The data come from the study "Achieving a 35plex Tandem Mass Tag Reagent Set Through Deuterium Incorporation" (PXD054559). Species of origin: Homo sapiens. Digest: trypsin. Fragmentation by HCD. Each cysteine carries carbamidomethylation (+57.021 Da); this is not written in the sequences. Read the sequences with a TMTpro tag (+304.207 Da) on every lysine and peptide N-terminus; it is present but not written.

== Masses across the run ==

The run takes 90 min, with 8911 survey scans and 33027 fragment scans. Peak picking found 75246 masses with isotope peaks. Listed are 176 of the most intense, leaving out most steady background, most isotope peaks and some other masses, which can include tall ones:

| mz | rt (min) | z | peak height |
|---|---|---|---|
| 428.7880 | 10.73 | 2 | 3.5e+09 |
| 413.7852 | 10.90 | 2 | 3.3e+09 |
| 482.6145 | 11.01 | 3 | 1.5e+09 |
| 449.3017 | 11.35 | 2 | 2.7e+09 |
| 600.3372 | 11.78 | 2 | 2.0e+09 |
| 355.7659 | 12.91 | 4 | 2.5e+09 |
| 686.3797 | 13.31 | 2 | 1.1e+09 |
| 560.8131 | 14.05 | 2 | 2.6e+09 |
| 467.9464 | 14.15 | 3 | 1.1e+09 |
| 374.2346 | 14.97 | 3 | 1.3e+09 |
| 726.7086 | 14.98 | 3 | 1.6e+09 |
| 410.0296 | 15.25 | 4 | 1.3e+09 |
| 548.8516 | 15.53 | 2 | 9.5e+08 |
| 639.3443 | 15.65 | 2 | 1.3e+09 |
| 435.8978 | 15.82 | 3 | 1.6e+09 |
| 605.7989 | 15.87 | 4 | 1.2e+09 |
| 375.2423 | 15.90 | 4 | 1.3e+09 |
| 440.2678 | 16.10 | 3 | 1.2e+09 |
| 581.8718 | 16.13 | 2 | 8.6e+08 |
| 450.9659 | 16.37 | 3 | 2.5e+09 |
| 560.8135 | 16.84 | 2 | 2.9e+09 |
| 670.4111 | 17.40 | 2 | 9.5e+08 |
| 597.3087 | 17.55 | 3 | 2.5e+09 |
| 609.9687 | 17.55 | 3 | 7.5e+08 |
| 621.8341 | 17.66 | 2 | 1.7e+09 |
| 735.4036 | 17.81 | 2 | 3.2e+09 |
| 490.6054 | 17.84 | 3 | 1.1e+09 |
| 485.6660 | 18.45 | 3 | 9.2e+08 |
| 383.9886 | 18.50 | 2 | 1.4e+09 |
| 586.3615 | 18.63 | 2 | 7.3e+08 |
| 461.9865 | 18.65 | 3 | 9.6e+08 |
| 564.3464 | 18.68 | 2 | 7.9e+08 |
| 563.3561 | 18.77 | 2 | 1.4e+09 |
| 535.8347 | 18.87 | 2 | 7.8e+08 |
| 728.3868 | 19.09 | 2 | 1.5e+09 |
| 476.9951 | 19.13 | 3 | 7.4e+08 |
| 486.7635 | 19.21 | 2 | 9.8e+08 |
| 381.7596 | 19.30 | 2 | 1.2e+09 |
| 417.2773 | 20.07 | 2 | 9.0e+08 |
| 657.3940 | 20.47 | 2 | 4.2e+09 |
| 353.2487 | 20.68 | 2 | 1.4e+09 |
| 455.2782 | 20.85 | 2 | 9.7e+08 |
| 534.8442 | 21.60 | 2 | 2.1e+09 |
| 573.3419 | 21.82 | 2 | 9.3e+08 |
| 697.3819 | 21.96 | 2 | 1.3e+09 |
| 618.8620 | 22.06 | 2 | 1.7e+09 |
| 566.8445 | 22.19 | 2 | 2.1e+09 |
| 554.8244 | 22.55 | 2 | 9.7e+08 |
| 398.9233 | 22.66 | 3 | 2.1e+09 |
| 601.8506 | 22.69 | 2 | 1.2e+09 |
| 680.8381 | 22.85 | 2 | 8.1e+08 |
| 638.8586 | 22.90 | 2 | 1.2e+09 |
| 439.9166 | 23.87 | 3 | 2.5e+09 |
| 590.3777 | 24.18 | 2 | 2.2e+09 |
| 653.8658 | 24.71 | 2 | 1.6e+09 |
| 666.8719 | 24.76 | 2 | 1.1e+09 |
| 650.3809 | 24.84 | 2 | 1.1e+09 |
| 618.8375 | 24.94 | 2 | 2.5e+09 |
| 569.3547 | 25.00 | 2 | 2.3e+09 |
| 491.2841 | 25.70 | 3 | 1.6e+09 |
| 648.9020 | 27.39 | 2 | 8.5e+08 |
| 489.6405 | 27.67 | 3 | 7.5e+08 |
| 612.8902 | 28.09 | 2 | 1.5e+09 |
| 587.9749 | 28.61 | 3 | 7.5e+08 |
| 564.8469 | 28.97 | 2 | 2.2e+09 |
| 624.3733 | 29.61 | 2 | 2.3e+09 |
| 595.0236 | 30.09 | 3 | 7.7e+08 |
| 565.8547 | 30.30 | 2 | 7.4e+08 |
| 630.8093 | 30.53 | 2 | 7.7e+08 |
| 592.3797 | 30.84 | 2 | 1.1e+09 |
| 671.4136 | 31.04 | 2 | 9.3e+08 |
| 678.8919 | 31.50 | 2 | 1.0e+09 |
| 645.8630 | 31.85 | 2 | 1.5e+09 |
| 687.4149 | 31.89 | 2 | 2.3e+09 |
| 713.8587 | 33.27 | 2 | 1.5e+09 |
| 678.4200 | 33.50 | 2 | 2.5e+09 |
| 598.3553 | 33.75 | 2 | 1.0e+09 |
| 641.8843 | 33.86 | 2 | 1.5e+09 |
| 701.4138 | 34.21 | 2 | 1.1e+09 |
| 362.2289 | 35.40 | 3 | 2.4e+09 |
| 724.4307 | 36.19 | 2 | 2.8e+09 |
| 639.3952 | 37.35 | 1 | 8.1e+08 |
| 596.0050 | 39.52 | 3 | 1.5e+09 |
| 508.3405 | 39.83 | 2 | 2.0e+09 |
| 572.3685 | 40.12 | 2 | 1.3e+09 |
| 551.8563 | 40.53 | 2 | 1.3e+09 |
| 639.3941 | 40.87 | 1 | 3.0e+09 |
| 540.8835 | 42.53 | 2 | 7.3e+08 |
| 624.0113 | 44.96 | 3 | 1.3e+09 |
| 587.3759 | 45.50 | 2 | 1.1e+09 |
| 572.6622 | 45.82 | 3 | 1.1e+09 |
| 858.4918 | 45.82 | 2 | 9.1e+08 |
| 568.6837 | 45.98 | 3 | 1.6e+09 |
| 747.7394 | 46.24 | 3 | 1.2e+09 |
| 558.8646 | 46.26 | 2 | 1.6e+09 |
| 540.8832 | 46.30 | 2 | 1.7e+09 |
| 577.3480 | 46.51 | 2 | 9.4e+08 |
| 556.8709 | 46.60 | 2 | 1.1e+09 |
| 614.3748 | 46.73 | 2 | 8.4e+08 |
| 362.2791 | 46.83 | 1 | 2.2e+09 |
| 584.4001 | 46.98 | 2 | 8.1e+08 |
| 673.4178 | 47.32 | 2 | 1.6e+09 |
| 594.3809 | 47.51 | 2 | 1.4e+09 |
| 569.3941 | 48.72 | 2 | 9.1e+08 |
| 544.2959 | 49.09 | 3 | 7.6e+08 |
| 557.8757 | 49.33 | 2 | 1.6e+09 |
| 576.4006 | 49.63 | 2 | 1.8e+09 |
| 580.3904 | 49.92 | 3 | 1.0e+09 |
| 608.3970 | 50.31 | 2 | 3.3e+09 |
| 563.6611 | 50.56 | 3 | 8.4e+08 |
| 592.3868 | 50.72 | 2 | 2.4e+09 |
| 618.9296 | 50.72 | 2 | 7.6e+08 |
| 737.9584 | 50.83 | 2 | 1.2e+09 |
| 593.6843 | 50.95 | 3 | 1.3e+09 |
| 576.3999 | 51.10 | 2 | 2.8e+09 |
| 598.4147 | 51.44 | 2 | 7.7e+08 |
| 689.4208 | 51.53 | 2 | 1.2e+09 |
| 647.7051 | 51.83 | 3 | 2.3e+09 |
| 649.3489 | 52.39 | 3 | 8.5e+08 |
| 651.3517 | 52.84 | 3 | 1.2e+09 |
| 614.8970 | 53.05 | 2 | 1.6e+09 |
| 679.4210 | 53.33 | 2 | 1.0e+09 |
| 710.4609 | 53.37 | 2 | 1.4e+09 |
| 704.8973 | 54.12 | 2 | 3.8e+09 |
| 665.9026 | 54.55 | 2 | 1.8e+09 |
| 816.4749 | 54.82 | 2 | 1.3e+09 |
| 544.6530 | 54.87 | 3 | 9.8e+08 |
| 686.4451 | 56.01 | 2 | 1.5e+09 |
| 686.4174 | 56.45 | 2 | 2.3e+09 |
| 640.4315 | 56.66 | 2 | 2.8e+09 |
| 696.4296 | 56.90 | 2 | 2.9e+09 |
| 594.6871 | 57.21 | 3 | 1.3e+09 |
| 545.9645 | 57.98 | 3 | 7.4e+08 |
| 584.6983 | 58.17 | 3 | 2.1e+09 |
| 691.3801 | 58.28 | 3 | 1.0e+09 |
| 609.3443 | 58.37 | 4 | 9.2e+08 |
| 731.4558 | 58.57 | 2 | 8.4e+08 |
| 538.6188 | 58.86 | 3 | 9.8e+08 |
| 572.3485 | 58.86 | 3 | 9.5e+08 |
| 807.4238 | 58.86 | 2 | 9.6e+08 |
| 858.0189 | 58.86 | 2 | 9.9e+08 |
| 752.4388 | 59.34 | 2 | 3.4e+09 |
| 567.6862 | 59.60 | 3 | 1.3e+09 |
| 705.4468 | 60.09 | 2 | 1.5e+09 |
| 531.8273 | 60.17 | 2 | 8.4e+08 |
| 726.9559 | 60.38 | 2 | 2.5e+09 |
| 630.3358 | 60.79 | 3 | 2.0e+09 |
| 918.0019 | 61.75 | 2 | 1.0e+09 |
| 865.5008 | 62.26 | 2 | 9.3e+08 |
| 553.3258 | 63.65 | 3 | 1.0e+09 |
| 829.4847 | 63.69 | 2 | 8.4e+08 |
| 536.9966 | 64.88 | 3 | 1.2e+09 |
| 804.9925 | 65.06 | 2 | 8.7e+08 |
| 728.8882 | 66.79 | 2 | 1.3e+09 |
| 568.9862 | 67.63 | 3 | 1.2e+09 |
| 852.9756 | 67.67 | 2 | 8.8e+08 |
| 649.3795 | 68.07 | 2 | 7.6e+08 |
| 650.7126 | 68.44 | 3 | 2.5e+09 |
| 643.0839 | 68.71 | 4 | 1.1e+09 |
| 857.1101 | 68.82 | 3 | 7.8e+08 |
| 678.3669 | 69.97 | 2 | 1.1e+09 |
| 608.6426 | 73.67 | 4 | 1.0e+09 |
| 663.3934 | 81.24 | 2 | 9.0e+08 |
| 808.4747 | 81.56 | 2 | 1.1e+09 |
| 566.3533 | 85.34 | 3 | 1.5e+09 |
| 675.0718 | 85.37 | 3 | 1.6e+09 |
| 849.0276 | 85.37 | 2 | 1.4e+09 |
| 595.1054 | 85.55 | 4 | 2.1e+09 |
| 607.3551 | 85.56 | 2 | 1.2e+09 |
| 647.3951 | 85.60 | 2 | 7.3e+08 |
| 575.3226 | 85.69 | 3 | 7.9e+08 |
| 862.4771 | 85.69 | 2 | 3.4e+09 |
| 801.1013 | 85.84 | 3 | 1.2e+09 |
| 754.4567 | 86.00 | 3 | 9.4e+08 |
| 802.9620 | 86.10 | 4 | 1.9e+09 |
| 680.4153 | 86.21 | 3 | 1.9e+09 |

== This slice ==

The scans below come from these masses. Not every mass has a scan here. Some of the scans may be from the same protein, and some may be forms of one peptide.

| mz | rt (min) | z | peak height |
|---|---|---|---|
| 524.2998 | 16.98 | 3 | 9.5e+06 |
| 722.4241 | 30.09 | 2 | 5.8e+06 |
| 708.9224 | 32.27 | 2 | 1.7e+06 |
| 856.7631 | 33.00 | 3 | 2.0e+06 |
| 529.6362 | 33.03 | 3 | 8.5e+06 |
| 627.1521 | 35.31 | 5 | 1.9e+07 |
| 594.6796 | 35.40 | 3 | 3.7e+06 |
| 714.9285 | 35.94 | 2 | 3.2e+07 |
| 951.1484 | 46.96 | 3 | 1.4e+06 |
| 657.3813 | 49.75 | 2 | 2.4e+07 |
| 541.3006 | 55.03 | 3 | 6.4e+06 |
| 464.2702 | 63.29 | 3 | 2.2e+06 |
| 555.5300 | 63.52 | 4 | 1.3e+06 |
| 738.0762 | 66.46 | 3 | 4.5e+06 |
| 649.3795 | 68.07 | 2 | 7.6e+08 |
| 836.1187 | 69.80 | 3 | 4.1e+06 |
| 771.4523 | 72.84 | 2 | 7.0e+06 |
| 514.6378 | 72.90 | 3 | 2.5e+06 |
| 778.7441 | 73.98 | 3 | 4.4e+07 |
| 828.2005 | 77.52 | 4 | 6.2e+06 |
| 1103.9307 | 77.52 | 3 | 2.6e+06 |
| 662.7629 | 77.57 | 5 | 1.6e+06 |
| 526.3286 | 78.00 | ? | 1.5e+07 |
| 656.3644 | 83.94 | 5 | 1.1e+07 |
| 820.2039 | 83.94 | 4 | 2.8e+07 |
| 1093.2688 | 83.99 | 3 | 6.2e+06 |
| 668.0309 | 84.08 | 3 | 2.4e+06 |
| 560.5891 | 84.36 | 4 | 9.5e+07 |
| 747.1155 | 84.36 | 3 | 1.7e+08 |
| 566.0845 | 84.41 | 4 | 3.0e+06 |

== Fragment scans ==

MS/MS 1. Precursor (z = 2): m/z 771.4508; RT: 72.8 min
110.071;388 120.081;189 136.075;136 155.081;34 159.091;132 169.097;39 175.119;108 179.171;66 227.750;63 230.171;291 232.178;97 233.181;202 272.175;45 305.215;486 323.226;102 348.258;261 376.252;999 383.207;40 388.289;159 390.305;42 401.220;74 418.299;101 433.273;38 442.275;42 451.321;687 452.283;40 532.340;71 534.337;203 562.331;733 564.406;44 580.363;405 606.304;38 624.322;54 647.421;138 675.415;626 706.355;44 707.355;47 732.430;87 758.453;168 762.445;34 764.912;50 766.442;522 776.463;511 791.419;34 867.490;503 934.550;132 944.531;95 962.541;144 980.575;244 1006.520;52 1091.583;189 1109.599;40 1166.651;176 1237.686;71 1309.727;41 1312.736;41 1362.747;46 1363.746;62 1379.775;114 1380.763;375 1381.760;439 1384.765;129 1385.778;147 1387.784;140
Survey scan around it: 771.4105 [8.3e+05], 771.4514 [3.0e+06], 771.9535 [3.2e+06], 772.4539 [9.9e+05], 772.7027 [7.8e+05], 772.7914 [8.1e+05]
Assigned peaks:
451.321: y1+
580.363: y2+
766.442: y3+
867.490: y4+
980.575: y5+
1166.651: y6+
376.252: b1+
562.331: b2+
675.415: b3+
776.463: b4+
962.541: b5+
1091.583: b6+
758.453: b4-H2O+
944.531: b5-H2O+
348.258: a1+
534.337: a2+
647.421: a3+
934.550: a5+
762.445: precursor-H2O++
383.207: int. WLT-H2O
401.220: int. WLT
159.091: W immonium
305.215: intact tag
Possible sequences:
  AWLTWEK: confident

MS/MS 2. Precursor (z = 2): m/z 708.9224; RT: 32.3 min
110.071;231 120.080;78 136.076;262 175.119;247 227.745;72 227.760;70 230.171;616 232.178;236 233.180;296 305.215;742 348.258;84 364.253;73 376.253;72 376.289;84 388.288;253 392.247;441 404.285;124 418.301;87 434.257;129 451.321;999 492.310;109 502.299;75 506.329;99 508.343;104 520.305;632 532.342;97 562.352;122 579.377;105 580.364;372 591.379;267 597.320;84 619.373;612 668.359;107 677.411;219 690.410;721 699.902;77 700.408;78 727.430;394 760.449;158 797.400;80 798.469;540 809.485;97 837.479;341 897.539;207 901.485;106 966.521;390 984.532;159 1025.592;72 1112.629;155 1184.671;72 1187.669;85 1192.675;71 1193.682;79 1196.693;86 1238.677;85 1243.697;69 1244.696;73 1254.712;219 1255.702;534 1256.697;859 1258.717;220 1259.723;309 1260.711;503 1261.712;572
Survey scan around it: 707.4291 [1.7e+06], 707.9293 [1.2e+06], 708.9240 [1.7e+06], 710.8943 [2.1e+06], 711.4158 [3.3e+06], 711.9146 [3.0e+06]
Assigned peaks:
451.321: y1+
580.364: y2+
727.430: y3+
798.469: y4+
897.539: y5+
1025.592: y6+
392.247: b1+
520.305: b2+
619.373: b3+
690.410: b4+
837.479: b5+
966.521: b6+
562.352: y2-H2O+
502.299: b2-H2O+
364.253: a1+
492.310: a2+
591.379: a3+
809.485: a5+
700.408: precursor-NH3++
120.080: F immonium
305.215: intact tag
Possible sequences:
  SQVAFEK: confident

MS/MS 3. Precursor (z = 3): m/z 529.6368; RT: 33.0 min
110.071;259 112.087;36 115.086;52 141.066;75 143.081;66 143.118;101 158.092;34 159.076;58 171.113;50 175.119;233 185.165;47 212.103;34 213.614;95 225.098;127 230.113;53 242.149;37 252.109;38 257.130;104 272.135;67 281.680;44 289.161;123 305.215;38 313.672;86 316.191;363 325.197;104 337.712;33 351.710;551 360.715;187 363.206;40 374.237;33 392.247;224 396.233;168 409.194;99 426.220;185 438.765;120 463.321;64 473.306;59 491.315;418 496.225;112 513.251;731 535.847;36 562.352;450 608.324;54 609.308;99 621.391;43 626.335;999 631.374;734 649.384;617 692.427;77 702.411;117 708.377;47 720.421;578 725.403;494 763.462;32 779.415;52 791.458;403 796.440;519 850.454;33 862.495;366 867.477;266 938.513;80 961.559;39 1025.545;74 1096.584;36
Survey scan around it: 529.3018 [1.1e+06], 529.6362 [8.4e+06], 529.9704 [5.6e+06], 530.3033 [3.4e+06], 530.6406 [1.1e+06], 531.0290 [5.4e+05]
Assigned peaks:
175.119: y1+
289.161: y2+
426.220: y3+
213.614: y3++
513.251: y4+
257.130: y4++
626.335: y5+
313.672: y5++
725.403: y6+
363.206: y6++
796.440: y7+
867.477: y8+
938.513: y9+
1025.545: y10+
1096.584: y11+
392.247: b1+
491.315: b2+
562.352: b3+
649.384: b4+
720.421: b5+
791.458: b6+
862.495: b7+
961.559: b8+
158.092: y1-NH3+
272.135: y2-NH3+
409.194: y3-NH3+
496.225: y4-NH3+
608.324: y5-H2O+
609.308: y5-NH3+
708.377: y6-NH3+
779.415: y7-NH3+
850.454: y8-NH3+
473.306: b2-H2O+
631.374: b4-H2O+
702.411: b5-H2O+
463.321: a2+
621.391: a4+
692.427: a5+
763.462: a6+
115.086: int. AA-CO
141.066: int. AS-H2O
143.081: int. AA
143.118: int. VA-CO
159.076: int. AS
171.113: int. VA
212.103: int. ASA-H2O
225.098: int. SH
230.113: int. ASA
242.149: int. AAV
252.109: int. HN
110.071: H immonium
112.087: R-NH3 immonium
305.215: intact tag
Possible sequences:
  SVASAAAVLSHNR: confident

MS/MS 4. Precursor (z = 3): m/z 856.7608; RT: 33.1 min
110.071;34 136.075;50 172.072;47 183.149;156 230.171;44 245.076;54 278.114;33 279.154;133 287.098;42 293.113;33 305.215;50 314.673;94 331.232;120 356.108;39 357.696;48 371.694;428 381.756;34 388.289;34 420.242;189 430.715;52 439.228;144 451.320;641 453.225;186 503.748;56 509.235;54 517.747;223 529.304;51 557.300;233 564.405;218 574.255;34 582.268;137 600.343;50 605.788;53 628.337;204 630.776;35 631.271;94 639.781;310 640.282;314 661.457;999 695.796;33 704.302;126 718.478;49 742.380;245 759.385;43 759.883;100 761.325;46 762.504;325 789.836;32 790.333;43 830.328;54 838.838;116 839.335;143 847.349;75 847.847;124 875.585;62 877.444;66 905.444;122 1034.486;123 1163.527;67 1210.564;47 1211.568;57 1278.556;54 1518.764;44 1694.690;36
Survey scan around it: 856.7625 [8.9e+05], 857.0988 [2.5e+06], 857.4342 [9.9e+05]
Assigned peaks:
451.320: y1+
564.405: y2+
661.457: y3+
331.232: y3++
762.504: y4+
381.756: y4++
875.585: y5+
420.242: b1+
557.300: b2+
279.154: b2++
628.337: b3+
314.673: b3++
742.380: b4+
371.694: b4++
905.444: b5+
453.225: b5++
1034.486: b6+
517.747: b6++
1163.527: b7+
582.268: b7++
1278.556: b8+
639.781: b8++
704.302: b9++
761.325: b10++
789.836: b11++
847.349: b12++
759.385: y11-NH3++
509.235: b6-NH3++
630.776: b8-H2O++
631.271: b8-NH3++
695.796: b9-NH3++
838.838: b12-NH3++
529.304: a2+
600.343: a3+
877.444: a5+
172.072: int. NG
245.076: int. ED
278.114: int. NY
287.098: int. NGD
293.113: int. YE
110.071: H immonium
136.075: Y immonium
305.215: intact tag
640.282: b8++ isotope
790.333: b11++ isotope
839.335: b12-NH3++ isotope
847.847: b12++ isotope
Possible sequences:
  DHANYEEDENGDITPIK: confident

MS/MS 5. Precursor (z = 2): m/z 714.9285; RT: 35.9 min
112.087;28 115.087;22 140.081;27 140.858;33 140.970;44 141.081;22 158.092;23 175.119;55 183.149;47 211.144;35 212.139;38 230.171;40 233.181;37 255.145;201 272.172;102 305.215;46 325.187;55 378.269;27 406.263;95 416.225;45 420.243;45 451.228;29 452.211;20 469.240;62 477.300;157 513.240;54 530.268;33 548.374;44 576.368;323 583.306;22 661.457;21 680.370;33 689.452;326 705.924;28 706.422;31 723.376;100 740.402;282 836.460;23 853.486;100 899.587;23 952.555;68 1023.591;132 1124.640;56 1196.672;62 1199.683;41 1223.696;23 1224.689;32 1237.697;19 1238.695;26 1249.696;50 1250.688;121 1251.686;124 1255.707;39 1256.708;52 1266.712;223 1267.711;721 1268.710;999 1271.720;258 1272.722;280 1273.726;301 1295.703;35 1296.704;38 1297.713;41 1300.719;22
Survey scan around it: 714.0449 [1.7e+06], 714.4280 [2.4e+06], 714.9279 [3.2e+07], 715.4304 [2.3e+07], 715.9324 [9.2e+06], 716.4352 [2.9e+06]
Assigned peaks:
175.119: y1+
272.172: y2+
416.225: y4+
530.268: y5+
740.402: y7+
853.486: y8+
952.555: y9+
1023.591: y10+
406.263: b1+
477.300: b2+
576.368: b3+
689.452: b4+
899.587: b6+
158.092: y1-NH3+
255.145: y2-NH3+
513.240: y5-NH3+
723.376: y7-NH3+
836.460: y8-NH3+
378.269: a1+
548.374: a3+
661.457: a4+
705.924: precursor-H2O++
325.187: int. PIN
469.240: int. PINGS
112.087: R-NH3 immonium
305.215: intact tag
706.422: precursor-H2O++ isotope
Possible sequences:
  TAVIPINGSPR: confident

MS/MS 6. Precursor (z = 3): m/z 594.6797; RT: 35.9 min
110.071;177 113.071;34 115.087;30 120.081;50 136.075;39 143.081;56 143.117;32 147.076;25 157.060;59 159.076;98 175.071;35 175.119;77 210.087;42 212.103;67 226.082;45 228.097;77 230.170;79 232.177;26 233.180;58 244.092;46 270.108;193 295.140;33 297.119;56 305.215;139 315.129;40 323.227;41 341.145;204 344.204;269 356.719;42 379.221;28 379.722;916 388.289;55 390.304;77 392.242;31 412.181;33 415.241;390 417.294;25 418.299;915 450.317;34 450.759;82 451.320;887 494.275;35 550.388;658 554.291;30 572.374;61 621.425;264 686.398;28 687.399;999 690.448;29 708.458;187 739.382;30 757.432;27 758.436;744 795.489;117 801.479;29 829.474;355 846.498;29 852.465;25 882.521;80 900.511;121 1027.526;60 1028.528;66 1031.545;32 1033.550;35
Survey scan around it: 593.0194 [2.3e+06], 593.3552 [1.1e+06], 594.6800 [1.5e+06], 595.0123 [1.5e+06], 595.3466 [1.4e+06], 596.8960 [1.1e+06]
Assigned peaks:
451.320: y1+
550.388: y2+
621.425: y3+
708.458: y4+
795.489: y5+
882.521: y6+
418.299: b1+
572.374: b3+
687.399: b4+
758.436: b5+
829.474: b6+
900.511: b7+
690.448: y4-H2O+
390.304: a1+
801.479: a6+
115.087: int. AA-CO
143.081: int. AA
147.076: int. SS-CO
157.060: int. SS-H2O
159.076: int. AS
175.071: int. SS
244.092: int. GDA
270.108: int. PGD
315.129: int. GDAA
341.145: int. PGDA
412.181: int. PGDAA
305.215: intact tag
Possible sequences:
  LPGDAAASSSAVK: confident

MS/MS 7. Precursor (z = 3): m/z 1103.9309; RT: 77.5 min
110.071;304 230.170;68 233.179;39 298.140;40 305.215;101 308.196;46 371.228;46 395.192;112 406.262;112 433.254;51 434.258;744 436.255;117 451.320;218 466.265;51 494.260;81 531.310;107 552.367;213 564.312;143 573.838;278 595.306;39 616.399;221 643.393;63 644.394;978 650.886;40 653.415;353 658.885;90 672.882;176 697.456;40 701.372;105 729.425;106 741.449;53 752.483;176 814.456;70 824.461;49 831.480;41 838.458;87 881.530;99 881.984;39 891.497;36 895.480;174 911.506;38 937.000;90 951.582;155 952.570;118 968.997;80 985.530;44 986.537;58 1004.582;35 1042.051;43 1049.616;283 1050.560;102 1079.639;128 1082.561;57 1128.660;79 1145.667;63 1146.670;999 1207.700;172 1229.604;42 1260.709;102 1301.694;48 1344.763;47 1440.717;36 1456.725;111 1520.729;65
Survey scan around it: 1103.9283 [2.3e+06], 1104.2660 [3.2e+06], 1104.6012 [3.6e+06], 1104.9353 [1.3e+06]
Assigned peaks:
451.320: y1+
552.367: y2+
653.415: y3+
752.483: y4+
881.530: y5+
952.570: y6+
1049.616: y7+
1146.670: y8+
573.838: y8++
1260.709: y9+
434.258: b1+
531.310: b2+
644.394: b3+
741.449: b4+
951.582: b6+
1079.639: b7+
1207.700: b8+
1344.763: b9+
672.882: b9++
729.425: b10++
838.458: b11++
895.480: b12++
968.997: b13++
1082.561: b15++
1128.660: y8-H2O+
406.262: a1+
616.399: a3+
298.140: int. PAE
308.196: int. PLP
395.192: int. PPAE
436.255: int. PPIQ
494.260: int. PPAEV
564.312: int. PPIQQ
595.306: int. PPAEVT
701.372: int. PPIQQH
110.071: H immonium
305.215: intact tag
Possible sequences:
  EPLPPIQQHIW[Dioxidation]NM[Oxidation]LNPPAEVTTK: probable

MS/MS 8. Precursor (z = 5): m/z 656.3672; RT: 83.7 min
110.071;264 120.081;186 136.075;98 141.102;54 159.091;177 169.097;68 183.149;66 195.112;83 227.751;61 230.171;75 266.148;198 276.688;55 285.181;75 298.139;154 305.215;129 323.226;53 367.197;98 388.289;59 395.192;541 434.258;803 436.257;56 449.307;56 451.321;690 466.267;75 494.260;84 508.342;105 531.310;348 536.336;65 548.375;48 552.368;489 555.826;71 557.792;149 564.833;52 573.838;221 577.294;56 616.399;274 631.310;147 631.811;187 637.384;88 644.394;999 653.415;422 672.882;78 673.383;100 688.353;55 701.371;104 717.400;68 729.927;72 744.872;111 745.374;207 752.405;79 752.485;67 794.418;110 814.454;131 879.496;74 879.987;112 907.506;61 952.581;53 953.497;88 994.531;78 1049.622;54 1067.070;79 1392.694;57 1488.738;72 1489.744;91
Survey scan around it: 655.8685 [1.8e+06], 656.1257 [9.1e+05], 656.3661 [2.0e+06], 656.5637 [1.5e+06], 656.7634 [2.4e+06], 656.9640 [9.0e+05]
Relative to scan 7, the neutral mass is about 31.97 Da lighter. Shared peaks include scan 7's b3+, b9++, y1+, y2+, y3+, y4+, y7+ and y8++. Moved by the same mass, divided by the ion's charge: scan 7's b12++ to 879.496.
Assigned peaks:
451.321: y1+
552.368: y2+
276.688: y2++
653.415: y3+
752.485: y4+
1049.622: y7+
573.838: y8++
434.258: b1+
531.310: b2+
644.394: b3+
672.882: b9++
879.496: b12++
564.833: y8-H2O++
752.405: y11-NH3++
616.399: a3+
141.102: int. PA-CO
169.097: int. PA
195.112: int. PP
266.148: int. PPA
298.139: int. PAE
395.192: int. PPAE
436.257: int. PPIQ
494.260: int. PPAEV
701.371: int. PPIQQH
110.071: H immonium
159.091: W immonium
305.215: intact tag
673.383: b9++ isotope
Possible sequences:
  EPLPPIQQHIWNM[Oxidation]LNPPAEVTTK: confident

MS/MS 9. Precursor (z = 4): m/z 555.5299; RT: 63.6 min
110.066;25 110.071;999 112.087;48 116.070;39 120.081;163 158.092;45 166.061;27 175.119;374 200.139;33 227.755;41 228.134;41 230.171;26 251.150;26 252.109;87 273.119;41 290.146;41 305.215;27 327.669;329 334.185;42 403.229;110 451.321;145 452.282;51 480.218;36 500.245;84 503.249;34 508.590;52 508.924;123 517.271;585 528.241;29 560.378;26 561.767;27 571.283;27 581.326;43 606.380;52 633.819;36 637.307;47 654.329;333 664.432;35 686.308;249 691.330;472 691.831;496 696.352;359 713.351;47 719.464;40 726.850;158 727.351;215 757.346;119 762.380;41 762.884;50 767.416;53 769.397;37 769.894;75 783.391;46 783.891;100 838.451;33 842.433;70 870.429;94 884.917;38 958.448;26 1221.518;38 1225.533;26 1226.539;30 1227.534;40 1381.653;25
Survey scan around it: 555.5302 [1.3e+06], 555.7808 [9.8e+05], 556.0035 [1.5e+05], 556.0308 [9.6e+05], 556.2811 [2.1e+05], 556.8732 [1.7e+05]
Assigned peaks:
175.119: y1+
290.146: y2+
403.229: y3+
517.271: y4+
654.329: y5+
327.669: y5++
767.416: y6+
838.451: y7+
762.380: y13++
508.590: y13+++
452.282: b1+
581.326: b2+
696.352: b3+
633.819: b8++
1381.653: b9+
691.330: b9++
726.850: b10++
783.391: b11++
158.092: y1-NH3+
273.119: y2-NH3+
500.245: y4-NH3+
637.307: y5-NH3+
200.139: int. NL-CO
228.134: int. NL
251.150: int. LH
252.109: int. HN
480.218: int. HNLD
110.071: H immonium
112.087: R-NH3 immonium
120.081: F immonium
305.215: intact tag
691.831: b9++ isotope
727.351: b10++ isotope
762.884: y13++ isotope
Possible sequences:
  FEDVRDAEDALHNLDR: confident

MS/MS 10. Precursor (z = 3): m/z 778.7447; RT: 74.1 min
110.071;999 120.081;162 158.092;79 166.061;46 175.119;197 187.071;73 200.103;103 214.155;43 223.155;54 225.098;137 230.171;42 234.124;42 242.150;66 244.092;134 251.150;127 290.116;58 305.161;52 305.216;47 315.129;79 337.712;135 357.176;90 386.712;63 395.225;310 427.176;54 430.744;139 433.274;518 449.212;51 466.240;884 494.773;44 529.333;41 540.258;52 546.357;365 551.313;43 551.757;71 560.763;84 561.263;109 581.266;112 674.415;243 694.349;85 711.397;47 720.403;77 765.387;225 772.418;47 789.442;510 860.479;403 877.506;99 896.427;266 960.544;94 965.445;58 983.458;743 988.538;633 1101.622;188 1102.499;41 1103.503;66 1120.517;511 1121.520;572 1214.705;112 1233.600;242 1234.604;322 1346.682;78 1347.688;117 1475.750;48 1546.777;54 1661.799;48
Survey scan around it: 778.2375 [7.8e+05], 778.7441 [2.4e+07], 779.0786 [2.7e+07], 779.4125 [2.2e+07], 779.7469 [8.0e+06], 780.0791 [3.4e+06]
Assigned peaks:
175.119: y1+
466.240: y4+
581.266: y5+
694.349: y6+
765.387: y7+
896.427: y8+
983.458: y9+
1120.517: y10+
560.763: y10++
1233.600: y11+
1346.682: y12+
433.274: b1+
546.357: b2+
674.415: b3+
789.442: b4+
860.479: b5+
988.538: b6+
1101.622: b7+
1214.705: b8+
158.092: y1-NH3+
305.161: y2-NH3+
449.212: y4-NH3+
965.445: y9-H2O+
1102.499: y10-H2O+
551.757: y10-H2O++
529.333: b2-NH3+
772.418: b4-NH3+
960.544: a6+
187.071: int. DA
200.103: int. AQ
214.155: int. LQ-CO
223.155: int. LH-CO
225.098: int. HS
242.150: int. LQ
244.092: int. QD
251.150: int. LH
290.116: int. SMA
315.129: int. QDA
357.176: int. LQD
427.176: int. HSMA
110.071: H immonium
120.081: F immonium
305.216: intact tag
561.263: y10++ isotope
1121.520: y10+ isotope
1234.604: y11+ isotope
1347.688: y12+ isotope
Possible sequences:
  QLQDAQILHSMAIDSGFR: confident

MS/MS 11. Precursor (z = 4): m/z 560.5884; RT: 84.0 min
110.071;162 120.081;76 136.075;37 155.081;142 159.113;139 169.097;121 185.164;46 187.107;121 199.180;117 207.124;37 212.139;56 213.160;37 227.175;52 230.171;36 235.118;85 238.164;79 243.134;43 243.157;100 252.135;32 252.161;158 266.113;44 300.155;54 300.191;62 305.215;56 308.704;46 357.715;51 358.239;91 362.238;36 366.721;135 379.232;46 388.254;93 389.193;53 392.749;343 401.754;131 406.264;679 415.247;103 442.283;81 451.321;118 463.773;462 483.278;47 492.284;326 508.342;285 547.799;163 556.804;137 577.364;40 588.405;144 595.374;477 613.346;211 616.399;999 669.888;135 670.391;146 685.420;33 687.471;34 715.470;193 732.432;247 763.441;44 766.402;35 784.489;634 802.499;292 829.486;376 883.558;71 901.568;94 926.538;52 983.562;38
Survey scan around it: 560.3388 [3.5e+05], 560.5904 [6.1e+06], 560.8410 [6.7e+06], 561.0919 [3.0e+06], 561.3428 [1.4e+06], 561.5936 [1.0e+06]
Assigned peaks:
451.321: y1+
508.342: y2+
595.374: y3+
732.432: y4+
366.721: y4++
829.486: y5+
415.247: y5++
926.538: y6+
463.773: y6++
983.562: y7+
492.284: y7++
556.804: y8++
613.346: y9++
669.888: y10++
406.264: b1+
616.399: b3+
715.470: b4+
802.499: b5+
901.568: b6+
577.364: y3-H2O+
357.715: y4-H2O++
483.278: y7-H2O++
547.799: y8-H2O++
784.489: b5-H2O+
883.558: b6-H2O+
588.405: a3+
687.471: a4+
155.081: int. GP
159.113: int. VS-CO
169.097: int. VS-H2O
185.164: int. LV-CO
187.107: int. VS
199.180: int. LL-CO
207.124: int. PH-CO
213.160: int. LV
227.175: int. LL
235.118: int. PH
243.134: int. LE
252.135: int. GPP
300.155: int. LEG
300.191: int. LVS
389.193: int. GPPH
110.071: H immonium
305.215: intact tag
670.391: y10++ isotope
Possible sequences:
  TPLVSVLLEGPPHSGK: confident

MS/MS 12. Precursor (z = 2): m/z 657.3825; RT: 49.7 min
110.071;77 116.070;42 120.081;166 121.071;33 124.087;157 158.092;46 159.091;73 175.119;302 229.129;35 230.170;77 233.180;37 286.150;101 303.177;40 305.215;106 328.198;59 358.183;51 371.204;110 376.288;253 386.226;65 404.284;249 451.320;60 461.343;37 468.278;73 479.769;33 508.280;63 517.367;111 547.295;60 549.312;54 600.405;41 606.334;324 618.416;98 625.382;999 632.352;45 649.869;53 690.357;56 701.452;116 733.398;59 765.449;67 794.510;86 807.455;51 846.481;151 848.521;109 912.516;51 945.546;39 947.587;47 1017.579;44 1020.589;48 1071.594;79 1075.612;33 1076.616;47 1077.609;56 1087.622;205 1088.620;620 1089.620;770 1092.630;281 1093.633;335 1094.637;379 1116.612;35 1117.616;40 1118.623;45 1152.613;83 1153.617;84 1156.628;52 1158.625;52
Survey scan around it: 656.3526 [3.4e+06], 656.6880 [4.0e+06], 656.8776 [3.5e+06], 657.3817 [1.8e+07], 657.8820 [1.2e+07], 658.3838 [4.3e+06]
Assigned peaks:
175.119: y1+
303.177: y2+
549.312: y4+
404.284: b1+
517.367: b2+
618.416: b3+
765.449: b4+
912.516: b5+
158.092: y1-NH3+
286.150: y2-NH3+
632.352: y5-CH4SO+
733.398: y6-CH4SO+
846.481: y7-CH4SO+
600.405: b3-H2O+
701.452: b4-CH4SO+
848.521: b5-CH4SO+
947.587: b6-CH4SO+
376.288: a1+
625.382: precursor-CH4SO++
120.081: F immonium
305.215: intact tag
Possible sequences:
  VITM[Oxidation]FVQR: confident

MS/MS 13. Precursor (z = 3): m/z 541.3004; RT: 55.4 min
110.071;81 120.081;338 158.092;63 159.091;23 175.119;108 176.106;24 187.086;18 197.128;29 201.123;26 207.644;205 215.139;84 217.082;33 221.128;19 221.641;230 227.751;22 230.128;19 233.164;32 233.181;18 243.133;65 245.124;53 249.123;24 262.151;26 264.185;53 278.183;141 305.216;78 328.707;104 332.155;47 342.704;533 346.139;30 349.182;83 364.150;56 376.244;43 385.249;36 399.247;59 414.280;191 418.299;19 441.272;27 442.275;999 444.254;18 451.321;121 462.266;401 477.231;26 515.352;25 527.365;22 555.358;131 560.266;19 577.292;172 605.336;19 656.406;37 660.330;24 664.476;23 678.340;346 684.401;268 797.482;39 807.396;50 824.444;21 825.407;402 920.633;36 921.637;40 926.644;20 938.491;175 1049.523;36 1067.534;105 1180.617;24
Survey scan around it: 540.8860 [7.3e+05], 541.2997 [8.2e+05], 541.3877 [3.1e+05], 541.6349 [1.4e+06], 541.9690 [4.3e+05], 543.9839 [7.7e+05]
Assigned peaks:
175.119: y1+
262.151: y2+
349.182: y3+
462.266: y4+
577.292: y5+
678.340: y6+
825.407: y7+
938.491: y8+
1067.534: y9+
1180.617: y10+
442.275: b1+
221.641: b1++
555.358: b2+
278.183: b2++
684.401: b3+
342.704: b3++
797.482: b4+
399.247: b4++
158.092: y1-NH3+
245.124: y2-NH3+
332.155: y3-NH3+
444.254: y4-H2O+
560.266: y5-NH3+
660.330: y6-H2O+
807.396: y7-H2O+
1049.523: y9-H2O+
414.280: a1+
527.365: a2+
656.406: a3+
201.123: int. LS
215.139: int. IE-CO
217.082: int. TD
221.128: int. FT-CO
243.133: int. IE
249.123: int. FT
346.139: int. FTD-H2O
364.150: int. FTD
477.231: int. IFTD
110.071: H immonium
120.081: F immonium
305.216: intact tag
Possible sequences:
  HIEIFTDLSSR: confident

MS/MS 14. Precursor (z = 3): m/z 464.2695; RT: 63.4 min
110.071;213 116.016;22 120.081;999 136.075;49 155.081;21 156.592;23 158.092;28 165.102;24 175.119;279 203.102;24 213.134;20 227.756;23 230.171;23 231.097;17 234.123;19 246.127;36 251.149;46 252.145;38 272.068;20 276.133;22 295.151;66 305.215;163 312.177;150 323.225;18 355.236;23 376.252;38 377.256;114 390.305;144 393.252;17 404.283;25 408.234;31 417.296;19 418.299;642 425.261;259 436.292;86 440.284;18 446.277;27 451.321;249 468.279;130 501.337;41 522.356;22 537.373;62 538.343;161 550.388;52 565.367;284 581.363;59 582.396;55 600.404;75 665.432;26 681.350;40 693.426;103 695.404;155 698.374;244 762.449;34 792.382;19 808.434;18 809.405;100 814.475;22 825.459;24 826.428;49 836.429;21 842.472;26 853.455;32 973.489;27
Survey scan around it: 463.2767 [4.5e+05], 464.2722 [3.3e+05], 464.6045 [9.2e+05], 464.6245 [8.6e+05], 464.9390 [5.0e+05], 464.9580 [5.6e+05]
Assigned peaks:
175.119: y1+
312.177: y2+
156.592: y2++
425.261: y3+
213.134: y3++
538.343: y4+
698.374: y5+
826.428: y6+
418.299: b1+
565.367: b2+
693.426: b3+
853.455: b4+
158.092: y1-NH3+
295.151: y2-NH3+
408.234: y3-NH3+
681.350: y5-NH3+
809.405: y6-NH3+
836.429: b4-NH3+
390.305: a1+
537.373: a2+
665.432: a3+
825.459: a4+
251.149: int. LH
276.133: int. FQ
110.071: H immonium
120.081: F immonium
305.215: intact tag
Possible sequences:
  LFQCLLHR: confident

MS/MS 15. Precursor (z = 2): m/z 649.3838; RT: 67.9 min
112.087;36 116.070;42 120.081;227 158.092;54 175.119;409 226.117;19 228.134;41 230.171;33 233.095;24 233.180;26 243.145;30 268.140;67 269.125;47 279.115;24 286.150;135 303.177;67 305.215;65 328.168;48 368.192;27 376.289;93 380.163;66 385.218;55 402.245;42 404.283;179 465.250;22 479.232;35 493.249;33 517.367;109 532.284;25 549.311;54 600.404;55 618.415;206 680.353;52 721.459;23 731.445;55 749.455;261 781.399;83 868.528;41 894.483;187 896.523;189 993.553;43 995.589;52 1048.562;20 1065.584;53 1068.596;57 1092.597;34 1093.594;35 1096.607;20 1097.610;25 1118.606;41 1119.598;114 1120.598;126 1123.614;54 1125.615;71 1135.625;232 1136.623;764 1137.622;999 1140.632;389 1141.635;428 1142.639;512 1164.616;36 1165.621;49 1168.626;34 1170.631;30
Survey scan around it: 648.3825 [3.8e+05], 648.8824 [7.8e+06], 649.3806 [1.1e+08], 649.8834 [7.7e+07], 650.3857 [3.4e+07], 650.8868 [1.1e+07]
Compared with scan 12, the neutral mass is about 16.00 Da lighter. The peaks in common include that scan's b1+, b2+, b3+, y1+, y2+ and y4+. Moved by the same mass: that scan's b4+ to 749.455, b5+ to 896.523.
Assigned peaks:
175.119: y1+
303.177: y2+
402.245: y3+
549.311: y4+
680.353: y5+
781.399: y6+
894.483: y7+
404.283: b1+
517.367: b2+
618.415: b3+
749.455: b4+
896.523: b5+
995.589: b6+
158.092: y1-NH3+
286.150: y2-NH3+
385.218: y3-NH3+
532.284: y4-NH3+
600.404: b3-H2O+
731.445: b4-H2O+
376.289: a1+
721.459: a4+
868.528: a5+
380.163: int. TMF
479.232: int. TMFV
493.249: int. ITMF
112.087: R-NH3 immonium
120.081: F immonium
305.215: intact tag
Possible sequences:
  VITMFVQR: confident

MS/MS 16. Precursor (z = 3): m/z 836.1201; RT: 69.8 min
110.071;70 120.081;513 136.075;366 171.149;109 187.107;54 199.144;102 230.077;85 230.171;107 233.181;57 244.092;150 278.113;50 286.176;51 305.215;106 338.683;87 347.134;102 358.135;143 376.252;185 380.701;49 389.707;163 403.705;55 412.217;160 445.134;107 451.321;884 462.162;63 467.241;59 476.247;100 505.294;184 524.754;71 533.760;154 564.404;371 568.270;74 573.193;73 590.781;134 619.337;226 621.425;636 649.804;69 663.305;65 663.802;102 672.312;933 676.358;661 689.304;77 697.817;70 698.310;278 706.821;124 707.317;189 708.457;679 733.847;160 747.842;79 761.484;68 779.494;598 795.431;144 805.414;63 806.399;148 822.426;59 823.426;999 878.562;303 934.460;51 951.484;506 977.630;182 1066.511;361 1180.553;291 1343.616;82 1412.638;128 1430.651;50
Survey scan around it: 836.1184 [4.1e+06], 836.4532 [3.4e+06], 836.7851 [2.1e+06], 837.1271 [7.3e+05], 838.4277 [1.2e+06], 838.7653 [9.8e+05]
Assigned peaks:
451.321: y1+
564.404: y2+
621.425: y3+
708.457: y4+
779.494: y5+
878.562: y6+
977.630: y7+
376.252: b1+
505.294: b2+
619.337: b3+
676.358: b4+
823.426: b5+
951.484: b6+
1066.511: b7+
1180.553: b8+
1343.616: b9+
1430.651: b10+
761.484: y5-H2O+
805.414: b5-H2O+
806.399: b5-NH3+
934.460: b6-NH3+
1412.638: b10-H2O+
795.431: a5+
171.149: int. VV-CO
187.107: int. SV
199.144: int. VV
230.077: int. DN
244.092: int. EN
278.113: int. NY
286.176: int. SVV
358.135: int. QDN
120.081: F immonium
136.075: Y immonium
305.215: intact tag
Possible sequences:
  AENGFQDNYSVVVASGLK: confident

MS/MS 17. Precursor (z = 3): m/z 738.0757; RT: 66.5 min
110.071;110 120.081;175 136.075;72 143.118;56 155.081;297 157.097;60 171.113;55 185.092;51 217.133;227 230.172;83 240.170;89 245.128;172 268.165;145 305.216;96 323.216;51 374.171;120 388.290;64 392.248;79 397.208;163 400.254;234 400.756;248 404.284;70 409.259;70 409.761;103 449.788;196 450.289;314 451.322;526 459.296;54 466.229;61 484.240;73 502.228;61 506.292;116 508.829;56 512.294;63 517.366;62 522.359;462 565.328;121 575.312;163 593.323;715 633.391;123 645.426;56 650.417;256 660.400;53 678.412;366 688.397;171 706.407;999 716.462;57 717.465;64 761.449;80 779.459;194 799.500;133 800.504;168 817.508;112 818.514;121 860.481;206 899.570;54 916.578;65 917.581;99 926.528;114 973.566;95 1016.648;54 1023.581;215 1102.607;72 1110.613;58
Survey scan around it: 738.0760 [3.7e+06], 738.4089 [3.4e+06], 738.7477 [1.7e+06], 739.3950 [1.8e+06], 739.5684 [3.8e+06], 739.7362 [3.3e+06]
Assigned peaks:
451.322: y1+
522.359: y2+
650.417: y3+
779.459: y4+
926.528: y5+
1023.581: y6+
512.294: y6++
1110.613: y7+
392.248: b1+
506.292: b2+
593.323: b3+
706.407: b4+
860.481: b6+
973.566: b7+
1102.607: b8+
633.391: y3-NH3+
761.449: y4-H2O+
575.312: b3-H2O+
688.397: b4-H2O+
565.328: a3+
678.412: a4+
143.118: int. GI-CO
155.081: int. PG
157.097: int. SP-CO
171.113: int. GI
185.092: int. SP
217.133: int. PF-CO
245.128: int. PF
268.165: int. IPG
374.171: int. PFE
397.208: int. PGIE
484.240: int. PGIES
502.228: int. PFEQ
120.081: F immonium
305.216: intact tag
Possible sequences:
  SNSIPGIESPFEQAK: confident

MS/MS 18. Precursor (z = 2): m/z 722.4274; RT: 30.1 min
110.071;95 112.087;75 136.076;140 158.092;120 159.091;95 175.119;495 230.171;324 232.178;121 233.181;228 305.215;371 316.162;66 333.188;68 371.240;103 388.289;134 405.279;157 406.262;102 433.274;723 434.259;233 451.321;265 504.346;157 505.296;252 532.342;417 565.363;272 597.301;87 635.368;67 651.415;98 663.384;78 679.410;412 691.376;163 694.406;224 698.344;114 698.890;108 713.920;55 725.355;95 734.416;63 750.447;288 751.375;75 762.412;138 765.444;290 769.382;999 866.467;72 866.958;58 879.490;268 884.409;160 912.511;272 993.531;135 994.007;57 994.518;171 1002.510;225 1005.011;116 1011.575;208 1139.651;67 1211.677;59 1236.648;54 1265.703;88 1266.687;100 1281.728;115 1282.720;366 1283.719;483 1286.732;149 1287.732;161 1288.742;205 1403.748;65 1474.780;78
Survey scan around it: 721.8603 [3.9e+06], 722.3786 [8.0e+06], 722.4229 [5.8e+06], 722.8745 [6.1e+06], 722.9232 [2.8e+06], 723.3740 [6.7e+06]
Assigned peaks:
451.321: y1+
565.363: y2+
694.406: y3+
765.444: y4+
912.511: y5+
1011.575: y6+
433.274: b1+
532.342: b2+
679.410: b3+
750.447: b4+
879.490: b5+
993.531: b6+
405.279: a1+
504.346: a2+
651.415: a3+
713.920: precursor-NH3++
305.215: intact tag
Possible sequences:
  QVFAENK: confident

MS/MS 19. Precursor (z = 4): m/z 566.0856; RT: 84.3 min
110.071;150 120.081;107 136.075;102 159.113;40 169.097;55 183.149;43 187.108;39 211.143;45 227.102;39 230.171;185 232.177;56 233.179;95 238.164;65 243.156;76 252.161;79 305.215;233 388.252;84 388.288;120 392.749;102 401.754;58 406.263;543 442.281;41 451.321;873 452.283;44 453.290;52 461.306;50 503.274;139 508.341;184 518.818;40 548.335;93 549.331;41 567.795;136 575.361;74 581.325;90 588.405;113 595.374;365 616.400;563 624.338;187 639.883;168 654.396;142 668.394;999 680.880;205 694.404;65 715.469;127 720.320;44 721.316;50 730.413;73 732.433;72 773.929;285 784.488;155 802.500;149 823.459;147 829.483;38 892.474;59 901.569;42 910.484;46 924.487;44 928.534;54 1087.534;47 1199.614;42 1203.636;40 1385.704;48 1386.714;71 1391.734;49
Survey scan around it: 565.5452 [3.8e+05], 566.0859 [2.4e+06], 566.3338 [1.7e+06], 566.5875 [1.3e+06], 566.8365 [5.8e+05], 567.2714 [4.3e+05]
Compared with scan 11, the neutral mass is about 21.99 Da heavier. The peaks in common include that scan's b4+, b5+, b6+, y1+, y2+, y3+, y4+ and y5+. Moved by the same mass, divided by the ion's charge: scan 11's y8++ to 567.795, y9++ to 624.338, y10++ to 680.880.
Assigned peaks:
451.321: y1+
508.341: y2+
595.374: y3+
732.433: y4+
829.483: y5+
567.795: y8++
624.338: y9++
680.880: y10++
730.413: y11++
773.929: y12++
823.459: y13++
928.534: y15++
406.263: b1+
616.400: b3+
715.469: b4+
802.500: b5+
901.569: b6+
784.488: b5-H2O+
588.405: a3+
159.113: int. VS-CO
169.097: int. VS-H2O
183.149: int. PL-CO
187.108: int. VS
211.143: int. PL
110.071: H immonium
305.215: intact tag
Possible sequences:
  TPLVSVLLEGPPHSGK + a sodium ion in place of a proton (+21.982 Da) (site open): probable

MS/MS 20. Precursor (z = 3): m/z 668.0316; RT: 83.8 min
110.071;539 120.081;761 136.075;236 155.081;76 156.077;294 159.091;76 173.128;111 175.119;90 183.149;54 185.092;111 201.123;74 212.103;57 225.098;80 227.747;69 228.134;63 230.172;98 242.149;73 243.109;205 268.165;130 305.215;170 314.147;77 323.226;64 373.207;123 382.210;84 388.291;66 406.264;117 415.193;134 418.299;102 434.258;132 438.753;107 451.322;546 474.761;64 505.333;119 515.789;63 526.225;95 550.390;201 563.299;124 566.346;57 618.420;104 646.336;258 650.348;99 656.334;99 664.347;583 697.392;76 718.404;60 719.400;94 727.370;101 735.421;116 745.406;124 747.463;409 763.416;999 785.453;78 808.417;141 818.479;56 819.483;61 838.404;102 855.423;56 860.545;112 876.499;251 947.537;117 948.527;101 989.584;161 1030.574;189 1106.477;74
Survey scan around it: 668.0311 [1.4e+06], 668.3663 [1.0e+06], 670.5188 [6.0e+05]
Assigned peaks:
156.077: y1+
243.109: y2+
314.147: y3+
415.193: y4+
656.334: y6+
727.370: y7+
434.258: b1+
563.299: b2+
664.347: b3+
763.416: b4+
876.499: b5+
947.537: b6+
225.098: y2-H2O+
526.225: y5-NH3+
838.404: y8-NH3+
646.336: b3-H2O+
745.406: b4-H2O+
1030.574: b7-H2O+
406.264: a1+
735.421: a4+
173.128: int. TV-CO
201.123: int. TV
228.134: int. VQ
242.149: int. LQ
110.071: H immonium
305.215: intact tag
Possible sequences:
  EETVLATVQALQTASH: confident

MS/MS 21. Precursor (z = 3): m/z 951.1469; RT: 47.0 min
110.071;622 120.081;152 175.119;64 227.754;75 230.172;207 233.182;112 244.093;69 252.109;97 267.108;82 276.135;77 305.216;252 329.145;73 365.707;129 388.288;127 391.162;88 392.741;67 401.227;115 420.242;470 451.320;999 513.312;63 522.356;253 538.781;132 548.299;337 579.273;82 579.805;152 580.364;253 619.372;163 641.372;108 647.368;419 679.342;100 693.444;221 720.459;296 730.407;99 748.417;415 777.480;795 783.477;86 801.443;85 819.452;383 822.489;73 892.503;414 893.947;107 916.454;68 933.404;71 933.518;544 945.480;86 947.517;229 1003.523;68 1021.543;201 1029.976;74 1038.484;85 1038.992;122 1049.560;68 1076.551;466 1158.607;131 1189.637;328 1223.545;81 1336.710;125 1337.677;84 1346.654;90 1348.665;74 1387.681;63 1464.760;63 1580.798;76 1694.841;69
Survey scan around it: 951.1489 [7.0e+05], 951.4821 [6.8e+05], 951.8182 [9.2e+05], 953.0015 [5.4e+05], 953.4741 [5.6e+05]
Assigned peaks:
451.320: y1+
522.356: y2+
720.459: y4+
777.480: y5+
892.503: y6+
1021.543: y7+
1158.607: y8+
579.805: y8++
1387.681: y10+
420.242: b1+
548.299: b2+
647.368: b3+
748.417: b4+
819.452: b5+
947.517: b6+
1076.551: b7+
1189.637: b8+
1336.710: b9+
1464.760: b10+
1003.523: y7-H2O+
730.407: b4-H2O+
801.443: b5-H2O+
619.372: a3+
945.480: precursor-NH3+++
244.093: int. QD
252.109: int. NH
267.108: int. HE
276.135: int. FQ
329.145: int. AQE
391.162: int. FQD
110.071: H immonium
120.081: F immonium
305.216: intact tag
Possible sequences:
  DQVTAQEIFQDNHEDGPTAK: confident

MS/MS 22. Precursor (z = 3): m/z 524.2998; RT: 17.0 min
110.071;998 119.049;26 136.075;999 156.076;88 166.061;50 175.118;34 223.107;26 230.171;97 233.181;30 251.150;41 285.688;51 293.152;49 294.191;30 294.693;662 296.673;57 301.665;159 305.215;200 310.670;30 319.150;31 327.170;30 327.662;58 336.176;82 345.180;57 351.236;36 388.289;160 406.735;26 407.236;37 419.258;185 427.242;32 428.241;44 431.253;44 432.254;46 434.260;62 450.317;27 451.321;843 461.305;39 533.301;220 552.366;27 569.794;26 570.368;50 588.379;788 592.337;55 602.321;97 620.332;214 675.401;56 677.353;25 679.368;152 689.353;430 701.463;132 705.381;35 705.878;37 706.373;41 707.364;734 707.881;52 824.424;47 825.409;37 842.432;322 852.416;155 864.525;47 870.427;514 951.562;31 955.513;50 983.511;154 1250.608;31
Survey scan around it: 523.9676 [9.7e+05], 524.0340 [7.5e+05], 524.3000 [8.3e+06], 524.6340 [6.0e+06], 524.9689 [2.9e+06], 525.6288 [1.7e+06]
Assigned peaks:
451.321: y1+
588.379: y2+
294.693: y2++
701.463: y3+
351.236: y3++
864.525: y4+
951.562: y5+
419.258: b1+
533.301: b2+
620.332: b3+
707.364: b4+
870.427: b5+
983.511: b6+
570.368: y2-H2O+
602.321: b3-H2O+
689.353: b4-H2O+
852.416: b5-H2O+
592.337: a3+
679.368: a4+
842.432: a5+
955.513: a6+
251.150: int. IH
110.071: H immonium
136.075: Y immonium
305.215: intact tag
Possible sequences:
  NNSSYIHK: confident

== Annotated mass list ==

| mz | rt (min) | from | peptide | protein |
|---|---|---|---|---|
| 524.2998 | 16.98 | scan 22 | NNSSYIHK | TYW3 |
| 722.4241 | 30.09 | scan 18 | QVFAENK | XRCC5 |
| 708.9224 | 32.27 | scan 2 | SQVAFEK | NSF |
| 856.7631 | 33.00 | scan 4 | DHANYEEDENGDITPIK | MPHOSPH6 |
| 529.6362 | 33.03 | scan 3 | SVASAAAVLSHNR | RPN2 |
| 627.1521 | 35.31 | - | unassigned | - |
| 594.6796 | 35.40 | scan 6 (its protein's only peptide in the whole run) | LPGDAAASSSAVK | RRN3 (rests on one peptide) |
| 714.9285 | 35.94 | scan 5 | TAVIPINGSPR | RB1 |
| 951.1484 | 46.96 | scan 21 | DQVTAQEIFQDNHEDGPTAK | XRCC5 |
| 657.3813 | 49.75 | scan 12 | VITM[Oxidation]FVQR | XRCC5 |
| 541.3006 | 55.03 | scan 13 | HIEIFTDLSSR | XRCC5 |
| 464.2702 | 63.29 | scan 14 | LFQCLLHR | XRCC5 |
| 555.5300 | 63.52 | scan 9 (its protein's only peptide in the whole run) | FEDVRDAEDALHNLDR | SRSF10 (rests on one peptide) |
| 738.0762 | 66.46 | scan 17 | SNSIPGIESPFEQAK | XRCC5 |
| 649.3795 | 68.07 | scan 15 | VITMFVQR | XRCC5 |
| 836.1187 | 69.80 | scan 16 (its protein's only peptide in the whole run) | AENGFQDNYSVVVASGLK | BIRC6 (rests on one peptide) |
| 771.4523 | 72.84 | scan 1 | AWLTWEK | RB1 |
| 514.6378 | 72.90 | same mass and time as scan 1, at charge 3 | AWLTWEK | RB1 |
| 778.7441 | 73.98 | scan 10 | QLQDAQILHSMAIDSGFR | TYW3 |
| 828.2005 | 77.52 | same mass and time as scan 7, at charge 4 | EPLPPIQQHIW[Dioxidation]NM[Oxidation]LNPPAEVTTK | XRCC5 |
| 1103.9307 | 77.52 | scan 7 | EPLPPIQQHIW[Dioxidation]NM[Oxidation]LNPPAEVTTK | XRCC5 |
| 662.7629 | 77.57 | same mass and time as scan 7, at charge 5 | EPLPPIQQHIW[Dioxidation]NM[Oxidation]LNPPAEVTTK | XRCC5 |
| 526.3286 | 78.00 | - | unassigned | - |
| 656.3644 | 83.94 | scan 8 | EPLPPIQQHIWNM[Oxidation]LNPPAEVTTK | XRCC5 |
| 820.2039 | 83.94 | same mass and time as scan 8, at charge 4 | EPLPPIQQHIWNM[Oxidation]LNPPAEVTTK | XRCC5 |
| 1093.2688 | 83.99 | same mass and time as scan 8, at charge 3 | EPLPPIQQHIWNM[Oxidation]LNPPAEVTTK | XRCC5 |
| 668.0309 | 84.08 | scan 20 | EETVLATVQALQTASH | RPN2 |
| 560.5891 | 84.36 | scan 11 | TPLVSVLLEGPPHSGK | NSF |
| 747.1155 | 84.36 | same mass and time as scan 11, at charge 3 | TPLVSVLLEGPPHSGK | NSF |
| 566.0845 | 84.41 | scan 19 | TPLVSVLLEGPPHSGK with a sodium ion in place of a proton (+21.982 Da); the site is not settled | NSF |

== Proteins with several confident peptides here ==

- Scans 1 and 5: 2 peptides of Retinoblastoma-associated protein (RB1, P06400). These scans cover residues 74-80 and 241-251 of its 928 residues.
- Scans 2, 11 and 19: 2 peptides of Vesicle-fusing ATPase (NSF, P46459). These scans cover residues 181-187 and 534-549 of its 744 residues.
- Scans 3 and 20: 2 peptides of Dolichyl-diphosphooligosaccharide--protein glycosyltransferase subunit 2 (RPN2, P04844). These scans cover residues 155-170 and 254-266 of its 631 residues.
- Scans 7, 8, 12, 13, 14, 15, 17, 18 and 21: 7 peptides of X-ray repair cross-complementing protein 5 (XRCC5, P13010). These scans cover residues 21-35, 37-51, 131-141, 490-497, 503-525 and 546-565 of its 732 residues.
- Scans 10 and 22: 2 peptides of tRNA wybutosine-synthesizing protein 3 homolog (TYW3, Q6IPR3). These scans cover residues 111-128 and 212-219 of its 259 residues.